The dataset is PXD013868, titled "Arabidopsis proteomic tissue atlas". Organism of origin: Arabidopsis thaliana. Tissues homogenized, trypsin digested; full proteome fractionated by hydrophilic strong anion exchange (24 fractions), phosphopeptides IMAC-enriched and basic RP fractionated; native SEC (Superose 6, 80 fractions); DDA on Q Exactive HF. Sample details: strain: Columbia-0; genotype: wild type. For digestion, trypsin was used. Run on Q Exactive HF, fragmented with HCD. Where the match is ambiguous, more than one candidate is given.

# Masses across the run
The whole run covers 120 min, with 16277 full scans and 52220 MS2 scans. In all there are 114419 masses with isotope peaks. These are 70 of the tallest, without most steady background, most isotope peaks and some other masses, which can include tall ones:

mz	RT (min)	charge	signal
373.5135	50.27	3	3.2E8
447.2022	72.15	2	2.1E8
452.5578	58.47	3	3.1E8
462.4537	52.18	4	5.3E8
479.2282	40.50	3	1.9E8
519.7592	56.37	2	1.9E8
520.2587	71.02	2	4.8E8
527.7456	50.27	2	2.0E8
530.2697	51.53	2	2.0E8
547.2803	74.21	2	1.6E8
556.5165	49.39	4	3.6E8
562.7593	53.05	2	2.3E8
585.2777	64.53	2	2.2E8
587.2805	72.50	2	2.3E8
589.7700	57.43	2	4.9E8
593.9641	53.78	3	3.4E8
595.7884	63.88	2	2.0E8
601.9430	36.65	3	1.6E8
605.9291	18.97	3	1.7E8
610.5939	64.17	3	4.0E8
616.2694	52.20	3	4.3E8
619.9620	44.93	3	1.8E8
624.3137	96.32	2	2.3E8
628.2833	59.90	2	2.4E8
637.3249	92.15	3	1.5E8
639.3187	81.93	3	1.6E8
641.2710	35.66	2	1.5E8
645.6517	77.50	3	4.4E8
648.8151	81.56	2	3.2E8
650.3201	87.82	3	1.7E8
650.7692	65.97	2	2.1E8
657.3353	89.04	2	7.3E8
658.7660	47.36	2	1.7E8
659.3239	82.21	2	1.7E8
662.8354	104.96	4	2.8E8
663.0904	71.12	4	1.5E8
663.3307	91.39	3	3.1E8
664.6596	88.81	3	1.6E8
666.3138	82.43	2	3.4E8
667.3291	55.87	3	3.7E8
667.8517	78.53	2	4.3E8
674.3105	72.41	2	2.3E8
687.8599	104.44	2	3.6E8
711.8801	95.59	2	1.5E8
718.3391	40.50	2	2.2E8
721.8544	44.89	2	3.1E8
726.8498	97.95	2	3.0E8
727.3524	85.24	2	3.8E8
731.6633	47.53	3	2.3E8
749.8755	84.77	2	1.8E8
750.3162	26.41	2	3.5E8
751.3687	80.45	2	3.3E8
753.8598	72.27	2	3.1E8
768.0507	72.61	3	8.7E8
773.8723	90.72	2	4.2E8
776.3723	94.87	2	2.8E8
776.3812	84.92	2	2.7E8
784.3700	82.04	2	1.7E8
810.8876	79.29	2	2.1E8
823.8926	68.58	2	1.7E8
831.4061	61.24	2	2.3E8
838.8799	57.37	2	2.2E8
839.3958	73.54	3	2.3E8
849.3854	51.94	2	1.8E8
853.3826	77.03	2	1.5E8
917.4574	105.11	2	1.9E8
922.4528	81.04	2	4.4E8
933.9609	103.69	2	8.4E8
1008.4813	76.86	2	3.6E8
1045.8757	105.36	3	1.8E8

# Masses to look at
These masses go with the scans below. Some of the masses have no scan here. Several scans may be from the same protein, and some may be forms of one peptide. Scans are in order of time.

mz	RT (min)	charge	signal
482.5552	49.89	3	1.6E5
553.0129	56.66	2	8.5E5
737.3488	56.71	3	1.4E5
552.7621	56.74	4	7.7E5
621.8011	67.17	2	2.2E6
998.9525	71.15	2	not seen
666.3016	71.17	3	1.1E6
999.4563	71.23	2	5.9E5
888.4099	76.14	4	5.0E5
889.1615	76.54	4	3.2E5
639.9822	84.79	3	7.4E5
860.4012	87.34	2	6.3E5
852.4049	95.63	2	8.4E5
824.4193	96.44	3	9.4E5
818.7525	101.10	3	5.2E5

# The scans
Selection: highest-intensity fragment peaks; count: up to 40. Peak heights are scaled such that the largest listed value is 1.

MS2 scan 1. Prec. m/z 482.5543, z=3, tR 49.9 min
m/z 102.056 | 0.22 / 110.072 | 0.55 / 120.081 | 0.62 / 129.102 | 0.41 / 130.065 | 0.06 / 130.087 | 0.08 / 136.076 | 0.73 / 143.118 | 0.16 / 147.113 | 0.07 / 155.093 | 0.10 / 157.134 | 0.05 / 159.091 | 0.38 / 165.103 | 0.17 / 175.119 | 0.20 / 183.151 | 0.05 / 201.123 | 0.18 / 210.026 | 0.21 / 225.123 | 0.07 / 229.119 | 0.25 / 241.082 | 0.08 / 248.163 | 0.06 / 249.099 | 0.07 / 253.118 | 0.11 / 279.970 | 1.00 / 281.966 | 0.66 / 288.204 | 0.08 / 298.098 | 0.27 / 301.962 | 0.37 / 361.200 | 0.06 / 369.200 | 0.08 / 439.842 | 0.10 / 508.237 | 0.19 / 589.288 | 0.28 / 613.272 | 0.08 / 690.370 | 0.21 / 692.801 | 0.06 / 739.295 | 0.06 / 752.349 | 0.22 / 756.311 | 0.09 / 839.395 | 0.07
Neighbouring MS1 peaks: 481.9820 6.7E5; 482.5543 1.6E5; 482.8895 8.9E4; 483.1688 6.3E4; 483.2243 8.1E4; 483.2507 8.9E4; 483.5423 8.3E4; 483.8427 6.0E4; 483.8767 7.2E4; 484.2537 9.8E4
Peak assignments: [(110.072, "imm H"), (136.076, "imm Y"), (159.091, "imm W"), (175.119, "y1"), (298.098, "b2"), (369.200, "y3"), (508.237, "b4"), (589.288, "y5"), (752.349, "y6")]
Call: HC[Carbamidomethyl]PIWYGYHGR
Estimated probability: 80%
Other candidates: something unlisted - 20%
Source protein: Cellulose synthase A catalytic subunit 1 [UDP-forming] (CESA1, O48946), if the peptide is right

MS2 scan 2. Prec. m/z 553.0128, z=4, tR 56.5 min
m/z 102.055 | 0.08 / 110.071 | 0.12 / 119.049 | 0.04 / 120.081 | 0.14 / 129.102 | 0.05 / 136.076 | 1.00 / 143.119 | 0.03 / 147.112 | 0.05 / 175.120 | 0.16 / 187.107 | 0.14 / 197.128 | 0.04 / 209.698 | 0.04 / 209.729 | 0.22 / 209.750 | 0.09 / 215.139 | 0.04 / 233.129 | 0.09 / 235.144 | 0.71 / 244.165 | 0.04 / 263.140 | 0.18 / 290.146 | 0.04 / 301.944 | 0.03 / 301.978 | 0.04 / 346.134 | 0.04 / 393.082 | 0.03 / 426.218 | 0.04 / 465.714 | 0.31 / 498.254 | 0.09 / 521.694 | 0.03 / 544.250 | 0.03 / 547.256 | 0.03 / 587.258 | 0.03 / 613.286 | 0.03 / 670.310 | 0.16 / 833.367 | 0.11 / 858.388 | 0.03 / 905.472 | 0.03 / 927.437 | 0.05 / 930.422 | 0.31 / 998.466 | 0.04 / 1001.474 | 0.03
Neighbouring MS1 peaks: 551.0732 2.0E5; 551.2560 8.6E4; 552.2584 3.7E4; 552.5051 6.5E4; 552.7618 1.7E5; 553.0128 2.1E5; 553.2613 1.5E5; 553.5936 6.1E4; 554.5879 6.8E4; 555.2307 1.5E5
Peak assignments: [(110.071, "imm H"), (136.076, "imm Y"), (175.120, "y1"), (235.144, "a2"), (263.140, "b2"), (465.714, "y7++"), (498.254, "y3"), (613.286, "y4"), (670.310, "y5"), (833.367, "y6"), (930.422, "y7"), (1001.474, "y8")]
Call: YVAYNHTTVGTAPYGDHWR isolated at M+1
Estimated probability: 90%
Source protein: Cytochrome P450 81F1 (CYP81F1, O65790)

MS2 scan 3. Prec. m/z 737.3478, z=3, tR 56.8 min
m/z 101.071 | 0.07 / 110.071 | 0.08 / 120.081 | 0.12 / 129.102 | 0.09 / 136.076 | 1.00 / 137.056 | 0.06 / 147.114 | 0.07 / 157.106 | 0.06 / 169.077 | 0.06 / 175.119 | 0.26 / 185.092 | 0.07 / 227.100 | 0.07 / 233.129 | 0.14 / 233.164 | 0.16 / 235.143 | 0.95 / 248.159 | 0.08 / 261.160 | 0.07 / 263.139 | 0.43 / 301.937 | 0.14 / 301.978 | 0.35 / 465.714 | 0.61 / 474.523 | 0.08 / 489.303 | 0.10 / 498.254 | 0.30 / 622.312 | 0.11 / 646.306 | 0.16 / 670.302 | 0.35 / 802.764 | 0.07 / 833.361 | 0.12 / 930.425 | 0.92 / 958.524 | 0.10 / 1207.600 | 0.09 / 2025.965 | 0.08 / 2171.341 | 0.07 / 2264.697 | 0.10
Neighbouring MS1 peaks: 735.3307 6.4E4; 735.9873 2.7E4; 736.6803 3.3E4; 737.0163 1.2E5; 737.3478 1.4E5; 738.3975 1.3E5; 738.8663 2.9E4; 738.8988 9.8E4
Peak assignments: [(110.071, "imm H"), (136.076, "imm Y"), (175.119, "y1"), (235.143, "a2"), (263.139, "b2"), (465.714, "y7++"), (498.254, "y3"), (670.302, "y5"), (833.361, "y6"), (930.425, "y7")]
Call: YVAYNHTTVGTAPYGDHWR isolated at M+2
Estimated probability: 85%
Other candidates: something unlisted - 15%
Source protein: Cytochrome P450 81F1 (CYP81F1, O65790)

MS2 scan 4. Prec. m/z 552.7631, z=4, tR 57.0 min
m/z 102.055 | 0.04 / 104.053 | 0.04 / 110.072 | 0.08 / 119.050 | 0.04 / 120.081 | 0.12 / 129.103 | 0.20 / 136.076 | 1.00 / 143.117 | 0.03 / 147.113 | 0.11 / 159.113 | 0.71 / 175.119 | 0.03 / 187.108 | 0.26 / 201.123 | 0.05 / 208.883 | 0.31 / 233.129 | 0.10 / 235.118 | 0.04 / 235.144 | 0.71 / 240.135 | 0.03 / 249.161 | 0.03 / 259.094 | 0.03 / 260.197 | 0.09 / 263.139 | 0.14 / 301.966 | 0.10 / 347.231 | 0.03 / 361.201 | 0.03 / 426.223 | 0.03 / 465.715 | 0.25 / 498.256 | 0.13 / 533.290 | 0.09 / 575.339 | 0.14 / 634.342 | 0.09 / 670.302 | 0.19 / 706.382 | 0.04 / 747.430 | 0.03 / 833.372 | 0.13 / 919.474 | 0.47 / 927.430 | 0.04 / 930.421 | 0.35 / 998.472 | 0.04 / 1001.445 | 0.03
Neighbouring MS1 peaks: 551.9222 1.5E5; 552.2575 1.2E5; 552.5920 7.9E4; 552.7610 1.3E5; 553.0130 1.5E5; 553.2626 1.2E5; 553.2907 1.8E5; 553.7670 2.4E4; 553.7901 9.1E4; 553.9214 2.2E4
Peak assignments: [(110.072, "imm H"), (136.076, "imm Y"), (175.119, "y1"), (201.123, "int. TV"), (235.144, "a2"), (263.139, "b2"), (361.201, "y2"), (465.715, "y7++"), (498.256, "y3"), (670.302, "y5"), (833.372, "y6"), (930.421, "y7"), (1001.445, "y8")]
Call: YVAYNHTTVGTAPYGDHWR
Estimated probability: 90%
Source protein: Cytochrome P450 81F1 (CYP81F1, O65790)

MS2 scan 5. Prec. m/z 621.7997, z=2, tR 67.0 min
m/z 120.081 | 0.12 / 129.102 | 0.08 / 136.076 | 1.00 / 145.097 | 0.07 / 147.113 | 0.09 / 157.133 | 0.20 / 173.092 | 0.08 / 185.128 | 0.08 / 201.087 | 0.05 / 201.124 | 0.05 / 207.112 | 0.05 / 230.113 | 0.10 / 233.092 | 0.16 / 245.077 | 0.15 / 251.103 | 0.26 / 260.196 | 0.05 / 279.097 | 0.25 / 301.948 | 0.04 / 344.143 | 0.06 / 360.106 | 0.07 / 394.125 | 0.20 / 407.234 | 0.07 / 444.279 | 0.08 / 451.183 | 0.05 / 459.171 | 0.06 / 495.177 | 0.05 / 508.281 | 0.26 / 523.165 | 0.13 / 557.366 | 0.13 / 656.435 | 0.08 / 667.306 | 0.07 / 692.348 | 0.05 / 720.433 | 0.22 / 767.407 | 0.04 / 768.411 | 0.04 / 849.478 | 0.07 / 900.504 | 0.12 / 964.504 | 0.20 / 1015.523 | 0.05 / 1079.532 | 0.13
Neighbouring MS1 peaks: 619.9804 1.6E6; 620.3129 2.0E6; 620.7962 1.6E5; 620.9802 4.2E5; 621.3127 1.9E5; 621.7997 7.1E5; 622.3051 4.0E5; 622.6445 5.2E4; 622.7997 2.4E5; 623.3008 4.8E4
Peak assignments: [(129.102, "y1-H2O"), (136.076, "imm Y"), (147.113, "y1"), (245.077, "int. DE"), (251.103, "a2"), (260.196, "y2"), (279.097, "b2"), (344.143, "int. DEV"), (360.106, "int. DDE"), (394.125, "b3"), (407.234, "y3"), (444.279, "y4-CH4SO"), (459.171, "int. DDEV"), (508.281, "y4"), (523.165, "b4"), (557.366, "y5-CH4SO"), (656.435, "y6-CH4SO"), (720.433, "y6"), (849.478, "y7"), (900.504, "y8-CH4SO"), (964.504, "y8"), (1079.532, "y9")]
Call: YDDEVITM[Oxidation]LK
Estimated probability: 99%
Source protein: Serine protease SPPA, chloroplastic (SPPA, Q9C9C0)

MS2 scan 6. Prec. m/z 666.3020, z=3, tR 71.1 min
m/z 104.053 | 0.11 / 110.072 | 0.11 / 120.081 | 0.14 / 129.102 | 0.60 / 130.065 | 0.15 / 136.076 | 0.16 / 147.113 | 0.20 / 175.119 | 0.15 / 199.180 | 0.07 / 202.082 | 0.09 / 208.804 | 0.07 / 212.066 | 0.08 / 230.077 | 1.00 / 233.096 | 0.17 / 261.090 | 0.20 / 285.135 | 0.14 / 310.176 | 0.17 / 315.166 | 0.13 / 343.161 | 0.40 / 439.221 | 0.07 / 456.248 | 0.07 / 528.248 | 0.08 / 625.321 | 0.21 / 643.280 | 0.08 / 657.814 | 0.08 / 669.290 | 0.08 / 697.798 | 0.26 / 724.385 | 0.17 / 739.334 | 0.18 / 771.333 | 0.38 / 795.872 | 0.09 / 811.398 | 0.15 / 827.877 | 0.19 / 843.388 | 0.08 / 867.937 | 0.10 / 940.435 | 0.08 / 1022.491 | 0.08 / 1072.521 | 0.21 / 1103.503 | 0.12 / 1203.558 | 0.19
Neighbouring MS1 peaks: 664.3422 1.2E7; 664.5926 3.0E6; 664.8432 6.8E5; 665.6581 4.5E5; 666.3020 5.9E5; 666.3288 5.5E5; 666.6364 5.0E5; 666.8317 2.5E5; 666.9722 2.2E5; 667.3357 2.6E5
Peak assignments: [(104.053, "imm M"), (120.081, "imm F"), (136.076, "imm Y"), (175.119, "y1"), (202.082, "a2"), (212.066, "b2-H2O"), (230.077, "b2"), (315.166, "a3"), (343.161, "b3"), (439.221, "b4-NH3"), (456.248, "b4"), (669.290, "y10++"), (697.798, "y11++"), (739.334, "y12-CH4SO++"), (771.333, "y12++"), (795.872, "y13-CH4SO++"), (811.398, "y6"), (827.877, "y13++"), (940.435, "y7"), (1103.503, "y8")]
Call: DNILFGSM[Oxidation]YESEKYER
Estimated probability: 99%
Source protein: ABC transporter C family member 9 (ABCC9, Q9M1C7)

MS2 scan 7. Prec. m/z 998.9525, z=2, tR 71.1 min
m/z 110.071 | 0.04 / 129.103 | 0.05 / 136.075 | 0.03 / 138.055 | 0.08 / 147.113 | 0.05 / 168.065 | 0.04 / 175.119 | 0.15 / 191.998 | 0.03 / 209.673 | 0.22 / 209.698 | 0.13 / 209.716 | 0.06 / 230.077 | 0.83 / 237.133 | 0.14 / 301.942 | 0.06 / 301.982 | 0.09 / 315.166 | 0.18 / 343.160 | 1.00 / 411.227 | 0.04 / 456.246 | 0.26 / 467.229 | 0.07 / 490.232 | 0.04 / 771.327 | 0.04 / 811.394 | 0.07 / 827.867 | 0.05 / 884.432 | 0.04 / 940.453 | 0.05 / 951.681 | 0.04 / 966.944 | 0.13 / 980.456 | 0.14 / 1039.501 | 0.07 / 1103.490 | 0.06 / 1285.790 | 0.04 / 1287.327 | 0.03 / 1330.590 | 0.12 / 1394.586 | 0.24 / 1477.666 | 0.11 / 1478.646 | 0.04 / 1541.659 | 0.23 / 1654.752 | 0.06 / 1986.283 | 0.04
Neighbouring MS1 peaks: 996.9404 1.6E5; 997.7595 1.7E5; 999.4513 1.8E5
Same neutral mass as scan 6, in a different charge state and at about the same time. Shared peaks include that scan's b3, b4, y1, y6, y7, y8, y12++ and y13++.
Peak assignments: [(136.075, "imm Y"), (175.119, "y1"), (230.077, "b2"), (315.166, "a3"), (343.160, "b3"), (456.246, "b4"), (467.229, "y3"), (771.327, "y12++"), (811.394, "y6"), (827.867, "y13++"), (884.432, "y14++"), (940.453, "y7"), (1103.490, "y8"), (1330.590, "y11-CH4SO"), (1394.586, "y11"), (1477.666, "y12-CH4SO"), (1541.659, "y12"), (1654.752, "y13")]
Call: DNILFGSM[Oxidation]YESEKYER
Estimated probability: 99%
Source protein: ABC transporter C family member 9 (ABCC9, Q9M1C7)

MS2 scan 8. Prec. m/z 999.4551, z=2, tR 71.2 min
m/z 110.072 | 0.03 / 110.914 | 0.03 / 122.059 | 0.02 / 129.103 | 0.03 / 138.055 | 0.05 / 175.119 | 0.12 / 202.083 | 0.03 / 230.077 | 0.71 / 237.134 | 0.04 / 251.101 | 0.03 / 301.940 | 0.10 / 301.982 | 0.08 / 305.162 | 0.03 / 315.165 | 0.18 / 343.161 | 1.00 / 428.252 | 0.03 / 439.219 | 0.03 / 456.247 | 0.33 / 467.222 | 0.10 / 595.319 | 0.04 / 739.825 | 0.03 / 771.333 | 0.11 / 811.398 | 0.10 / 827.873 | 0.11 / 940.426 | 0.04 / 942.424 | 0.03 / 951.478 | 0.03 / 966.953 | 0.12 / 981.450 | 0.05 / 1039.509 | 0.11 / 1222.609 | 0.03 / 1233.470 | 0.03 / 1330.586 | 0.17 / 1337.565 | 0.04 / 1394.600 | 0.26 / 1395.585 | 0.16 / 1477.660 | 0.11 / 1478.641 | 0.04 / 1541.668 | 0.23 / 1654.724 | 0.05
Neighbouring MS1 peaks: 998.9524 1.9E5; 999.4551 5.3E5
Peak assignments: [(175.119, "y1"), (202.083, "a2"), (230.077, "b2"), (315.165, "a3"), (343.161, "b3"), (428.252, "a4"), (439.219, "b4-NH3"), (456.247, "b4"), (467.222, "y3"), (595.319, "y4"), (771.333, "y12++"), (811.398, "y6"), (827.873, "y13++"), (940.426, "y7"), (966.953, "prec-CH4SO++"), (1330.586, "y11-CH4SO"), (1337.565, "y10"), (1394.600, "y11"), (1477.660, "y12-CH4SO"), (1541.668, "y12"), (1654.724, "y13")]
Call: DNILFGSM[Oxidation]YESEKYER isolated at M+1
Estimated probability: 99%
Source protein: ABC transporter C family member 9 (ABCC9, Q9M1C7)

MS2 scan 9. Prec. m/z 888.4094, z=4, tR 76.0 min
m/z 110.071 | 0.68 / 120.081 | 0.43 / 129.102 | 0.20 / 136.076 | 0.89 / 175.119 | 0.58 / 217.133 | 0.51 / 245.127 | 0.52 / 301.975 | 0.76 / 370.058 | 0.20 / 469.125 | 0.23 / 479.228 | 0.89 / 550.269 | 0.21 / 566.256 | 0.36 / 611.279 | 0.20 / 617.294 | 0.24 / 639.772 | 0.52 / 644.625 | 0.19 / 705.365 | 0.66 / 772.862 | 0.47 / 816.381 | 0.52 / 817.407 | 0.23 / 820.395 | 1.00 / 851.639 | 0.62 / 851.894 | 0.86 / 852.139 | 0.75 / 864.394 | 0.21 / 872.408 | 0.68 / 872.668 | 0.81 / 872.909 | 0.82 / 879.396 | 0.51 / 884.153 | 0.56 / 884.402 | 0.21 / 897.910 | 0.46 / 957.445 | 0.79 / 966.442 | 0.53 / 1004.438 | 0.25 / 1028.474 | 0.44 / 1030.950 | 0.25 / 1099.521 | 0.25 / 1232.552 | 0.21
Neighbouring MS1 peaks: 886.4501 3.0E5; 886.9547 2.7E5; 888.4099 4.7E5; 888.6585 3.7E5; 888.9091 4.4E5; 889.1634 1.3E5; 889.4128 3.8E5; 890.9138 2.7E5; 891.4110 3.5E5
Peak assignments: [(110.071, "imm H"), (120.081, "imm F"), (136.076, "imm Y"), (175.119, "y1"), (217.133, "a2"), (245.127, "b2"), (479.228, "y8++"), (550.269, "y10++"), (644.625, "y17+++"), (705.365, "y6"), (772.862, "y14++"), (816.381, "y15++"), (820.395, "y7"), (851.639, "y30++++"), (851.894, "y30++++ 13C"), (852.139, "y30++++ 13C2"), (872.408, "prec-CH4SO++++"), (884.153, "prec-NH3++++"), (884.402, "prec-NH3++++ 13C"), (897.910, "y16++"), (957.445, "y8"), (966.442, "y17++"), (1028.474, "y9"), (1030.950, "y18++"), (1099.521, "y10")]
Call: FPGTTEQNQQM[Oxidation]LVEHYSPQGYAAHDGSWISR
Estimated probability: 90%
Source protein: hypothetical protein (AT9943_LOCUS17185, A0A7G2F8V5)

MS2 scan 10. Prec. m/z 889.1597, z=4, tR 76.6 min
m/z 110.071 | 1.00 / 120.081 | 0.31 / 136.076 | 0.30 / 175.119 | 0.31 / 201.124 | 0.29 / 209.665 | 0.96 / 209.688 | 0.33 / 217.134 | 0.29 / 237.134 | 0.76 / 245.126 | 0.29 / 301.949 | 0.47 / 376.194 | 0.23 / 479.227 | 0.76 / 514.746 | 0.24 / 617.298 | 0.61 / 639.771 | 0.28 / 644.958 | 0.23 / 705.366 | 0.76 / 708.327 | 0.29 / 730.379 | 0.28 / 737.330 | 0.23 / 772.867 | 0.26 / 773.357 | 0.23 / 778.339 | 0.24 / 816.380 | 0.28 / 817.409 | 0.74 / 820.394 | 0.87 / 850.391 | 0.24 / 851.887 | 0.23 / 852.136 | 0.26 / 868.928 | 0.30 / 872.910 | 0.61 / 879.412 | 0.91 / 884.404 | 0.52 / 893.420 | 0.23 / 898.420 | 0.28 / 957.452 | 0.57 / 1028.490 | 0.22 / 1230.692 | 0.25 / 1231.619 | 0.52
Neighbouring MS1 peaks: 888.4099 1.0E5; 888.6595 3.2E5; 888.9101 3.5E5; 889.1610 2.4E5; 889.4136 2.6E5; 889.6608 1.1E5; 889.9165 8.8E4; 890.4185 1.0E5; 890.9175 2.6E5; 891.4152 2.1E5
Peak assignments: [(110.071, "imm H"), (120.081, "imm F"), (136.076, "imm Y"), (175.119, "y1"), (217.134, "a2"), (245.126, "b2"), (479.227, "y8++"), (514.746, "y9++"), (705.366, "y6"), (772.867, "y14++"), (816.380, "y15++"), (820.394, "y7"), (957.452, "y8"), (1028.490, "y9")]
Call: FPGTTEQNQQM[Oxidation]LVEHYSPQGYAAHDGSWISR isolated at M+3
Estimated probability: 85%
Other candidates: something unlisted - 15%
Source protein: hypothetical protein (AT9943_LOCUS17185, A0A7G2F8V5)

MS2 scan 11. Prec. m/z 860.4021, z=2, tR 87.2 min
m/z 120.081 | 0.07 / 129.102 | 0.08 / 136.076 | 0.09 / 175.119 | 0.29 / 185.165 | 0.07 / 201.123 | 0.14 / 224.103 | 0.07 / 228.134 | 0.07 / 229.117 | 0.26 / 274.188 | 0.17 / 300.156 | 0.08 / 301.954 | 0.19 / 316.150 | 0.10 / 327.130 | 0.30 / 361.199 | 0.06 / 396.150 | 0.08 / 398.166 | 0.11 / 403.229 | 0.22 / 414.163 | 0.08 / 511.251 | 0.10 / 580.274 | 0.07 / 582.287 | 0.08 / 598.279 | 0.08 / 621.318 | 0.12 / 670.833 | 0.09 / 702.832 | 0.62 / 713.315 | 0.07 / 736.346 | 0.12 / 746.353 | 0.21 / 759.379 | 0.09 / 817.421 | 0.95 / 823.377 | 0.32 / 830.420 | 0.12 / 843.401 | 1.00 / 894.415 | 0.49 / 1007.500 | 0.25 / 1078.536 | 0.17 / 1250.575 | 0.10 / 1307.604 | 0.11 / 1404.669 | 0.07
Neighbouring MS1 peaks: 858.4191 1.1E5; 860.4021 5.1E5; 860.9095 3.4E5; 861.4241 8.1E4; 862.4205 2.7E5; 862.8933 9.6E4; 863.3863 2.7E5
Peak assignments: [(175.119, "y1"), (201.123, "a2"), (229.117, "b2"), (300.156, "int. DAL"), (316.150, "b3"), (327.130, "int. PGGD"), (361.199, "y2"), (398.166, "int. PGGDA"), (511.251, "int. PGGDAL"), (621.318, "y4"), (670.833, "y13-CH4SO++"), (702.832, "y13++"), (713.315, "b8"), (736.346, "y5"), (746.353, "y14++"), (759.379, "y6-CH4SO"), (823.377, "y6"), (830.420, "y7-CH4SO"), (894.415, "y7"), (1007.500, "y8"), (1078.536, "y9"), (1250.575, "y11"), (1307.604, "y12"), (1404.669, "y13")]
Call: IDSPGGDALASDLM[Oxidation]WR
Estimated probability: 99%
Source protein: Serine protease SPPA, chloroplastic (SPPA, Q9C9C0)

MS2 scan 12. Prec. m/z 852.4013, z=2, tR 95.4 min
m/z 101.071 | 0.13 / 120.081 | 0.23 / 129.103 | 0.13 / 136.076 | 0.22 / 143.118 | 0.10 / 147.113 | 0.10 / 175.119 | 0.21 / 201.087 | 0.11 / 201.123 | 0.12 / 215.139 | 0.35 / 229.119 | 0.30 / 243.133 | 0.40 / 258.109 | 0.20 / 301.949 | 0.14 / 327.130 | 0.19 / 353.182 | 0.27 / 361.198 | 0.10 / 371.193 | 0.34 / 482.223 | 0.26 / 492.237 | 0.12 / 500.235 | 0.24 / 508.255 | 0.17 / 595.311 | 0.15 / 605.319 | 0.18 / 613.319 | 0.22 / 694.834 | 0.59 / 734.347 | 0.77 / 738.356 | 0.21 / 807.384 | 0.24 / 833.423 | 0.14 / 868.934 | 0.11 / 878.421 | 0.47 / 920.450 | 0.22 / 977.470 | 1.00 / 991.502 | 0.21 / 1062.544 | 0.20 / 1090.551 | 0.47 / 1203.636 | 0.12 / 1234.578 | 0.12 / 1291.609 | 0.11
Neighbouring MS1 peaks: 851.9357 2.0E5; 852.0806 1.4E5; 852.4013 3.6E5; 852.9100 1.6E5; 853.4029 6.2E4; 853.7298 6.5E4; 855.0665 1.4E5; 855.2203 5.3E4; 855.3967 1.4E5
Relative to scan 11, this peptide measures about 16.00 Da lighter. Recurring here: scan 11's b2, y1 and y2. Shifted by that mass: scan 11's y4 to 605.319, y6 to 807.384, y7 to 878.421, y8 to 991.502, y9 to 1062.544.
Peak assignments: [(175.119, "y1"), (201.123, "a2"), (229.119, "b2"), (327.130, "int. PGGD"), (361.198, "y2"), (371.193, "int. DALA"), (492.237, "y3"), (605.319, "y4"), (694.834, "y13++"), (738.356, "y14++"), (807.384, "y6"), (878.421, "y7"), (991.502, "y8"), (1062.544, "y9"), (1234.578, "y11"), (1291.609, "y12")]
Call: IDSPGGDALASDLMWR
Estimated probability: 90%
Source protein: Serine protease SPPA, chloroplastic (SPPA, Q9C9C0)

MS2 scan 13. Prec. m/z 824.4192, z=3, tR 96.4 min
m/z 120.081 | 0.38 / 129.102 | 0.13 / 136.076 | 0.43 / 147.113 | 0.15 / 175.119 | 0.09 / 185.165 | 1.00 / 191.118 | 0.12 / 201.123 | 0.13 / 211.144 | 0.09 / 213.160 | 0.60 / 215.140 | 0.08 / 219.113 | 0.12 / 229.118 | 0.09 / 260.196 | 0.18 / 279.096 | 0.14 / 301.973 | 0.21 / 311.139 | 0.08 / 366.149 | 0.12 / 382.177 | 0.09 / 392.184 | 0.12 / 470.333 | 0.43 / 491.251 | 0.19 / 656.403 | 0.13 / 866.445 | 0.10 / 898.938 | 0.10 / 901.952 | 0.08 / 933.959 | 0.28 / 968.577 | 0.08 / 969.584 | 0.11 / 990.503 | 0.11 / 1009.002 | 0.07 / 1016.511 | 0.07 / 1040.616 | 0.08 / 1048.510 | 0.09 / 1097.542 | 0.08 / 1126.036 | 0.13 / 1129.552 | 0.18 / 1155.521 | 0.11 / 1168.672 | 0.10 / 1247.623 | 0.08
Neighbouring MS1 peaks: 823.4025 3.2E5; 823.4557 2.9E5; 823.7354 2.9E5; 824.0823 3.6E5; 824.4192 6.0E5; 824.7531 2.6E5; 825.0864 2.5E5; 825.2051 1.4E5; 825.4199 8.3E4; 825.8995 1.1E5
Peak assignments: [(129.102, "y1-H2O"), (136.076, "imm Y"), (147.113, "y1"), (185.165, "a2"), (201.123, "int. DI-CO"), (211.144, "int. LP"), (213.160, "b2"), (229.118, "int. DI"), (260.196, "y2"), (279.096, "int. YD"), (392.184, "int. YDI"), (470.333, "y4"), (491.251, "b4"), (933.959, "y17++"), (990.503, "y18++"), (1097.542, "y20-CH4SO++"), (1129.552, "y20++")]
Call: LVYDIAM[Oxidation]YSGANHSADYLPILK isolated at M+1
Estimated probability: 90%
Source protein: Cytochrome P450 81F1 (CYP81F1, O65790)

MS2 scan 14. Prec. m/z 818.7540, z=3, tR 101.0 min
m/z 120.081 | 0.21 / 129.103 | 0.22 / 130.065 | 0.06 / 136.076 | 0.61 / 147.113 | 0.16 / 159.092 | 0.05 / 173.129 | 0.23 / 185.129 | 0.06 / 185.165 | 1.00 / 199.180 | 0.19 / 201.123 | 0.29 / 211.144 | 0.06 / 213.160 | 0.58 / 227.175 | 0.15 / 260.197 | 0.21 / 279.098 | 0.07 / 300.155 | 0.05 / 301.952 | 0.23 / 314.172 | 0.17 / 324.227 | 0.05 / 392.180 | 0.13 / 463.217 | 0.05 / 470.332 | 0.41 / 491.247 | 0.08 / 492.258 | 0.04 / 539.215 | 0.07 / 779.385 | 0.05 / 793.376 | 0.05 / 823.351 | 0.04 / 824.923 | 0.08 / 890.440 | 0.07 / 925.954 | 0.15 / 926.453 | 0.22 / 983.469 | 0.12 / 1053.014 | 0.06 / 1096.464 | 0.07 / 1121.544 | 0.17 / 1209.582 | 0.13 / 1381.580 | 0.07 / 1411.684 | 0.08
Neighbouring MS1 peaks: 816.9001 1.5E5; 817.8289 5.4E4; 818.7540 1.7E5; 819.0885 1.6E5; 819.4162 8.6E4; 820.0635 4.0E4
Peak assignments: [(129.103, "y1-H2O"), (136.076, "imm Y"), (147.113, "y1"), (185.129, "int. IA"), (185.165, "a2"), (199.180, "int. IL-CO"), (211.144, "int. LP"), (213.160, "b2"), (227.175, "int. IL"), (260.197, "y2"), (279.098, "int. YD"), (300.155, "int. DIA"), (324.227, "int. LPI"), (392.180, "int. YDI"), (463.217, "int. YDIA"), (470.332, "y4"), (491.247, "b4"), (824.923, "y15++"), (890.440, "y16++"), (925.954, "y17++"), (926.453, "y17++ 13C"), (1121.544, "y20++")]
Call: LVYDIAMYSGANHSADYLPILK
Estimated probability: 90%
Source protein: Cytochrome P450 81F1 (CYP81F1, O65790)

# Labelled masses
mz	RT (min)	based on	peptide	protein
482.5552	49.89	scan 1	HC[Carbamidomethyl]PIWYGYHGR (uncertain)	CESA1, if the peptide is right
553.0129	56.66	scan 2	YVAYNHTTVGTAPYGDHWR isolated at M+1	CYP81F1
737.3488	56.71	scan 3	YVAYNHTTVGTAPYGDHWR isolated at M+2	CYP81F1
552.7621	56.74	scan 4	YVAYNHTTVGTAPYGDHWR	CYP81F1
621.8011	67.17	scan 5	YDDEVITM[Oxidation]LK	SPPA
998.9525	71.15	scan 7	DNILFGSM[Oxidation]YESEKYER	ABCC9
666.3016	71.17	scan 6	DNILFGSM[Oxidation]YESEKYER	ABCC9
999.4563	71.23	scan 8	DNILFGSM[Oxidation]YESEKYER isolated at M+1	ABCC9
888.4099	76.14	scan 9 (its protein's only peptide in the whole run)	FPGTTEQNQQM[Oxidation]LVEHYSPQGYAAHDGSWISR	hypothetical protein (A0A7G2F8V5) (rests on one peptide)
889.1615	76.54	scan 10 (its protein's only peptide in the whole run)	FPGTTEQNQQM[Oxidation]LVEHYSPQGYAAHDGSWISR isolated at M+3	hypothetical protein (A0A7G2F8V5) (rests on one peptide)
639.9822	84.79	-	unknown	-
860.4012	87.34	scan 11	IDSPGGDALASDLM[Oxidation]WR	SPPA
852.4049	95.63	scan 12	IDSPGGDALASDLMWR	SPPA
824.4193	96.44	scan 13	LVYDIAM[Oxidation]YSGANHSADYLPILK isolated at M+1	CYP81F1
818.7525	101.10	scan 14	LVYDIAMYSGANHSADYLPILK	CYP81F1

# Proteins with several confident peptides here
- Scans 2, 3, 4, 13 and 14: 2 peptides of Cytochrome P450 81F1 (CYP81F1, O65790). These scans cover residues 104-122 and 212-233 of its 500 residues.
- Scans 5, 11 and 12: 2 peptides of Serine protease SPPA, chloroplastic (SPPA, Q9C9C0). These scans cover residues 331-340 and 424-439 of its 677 residues.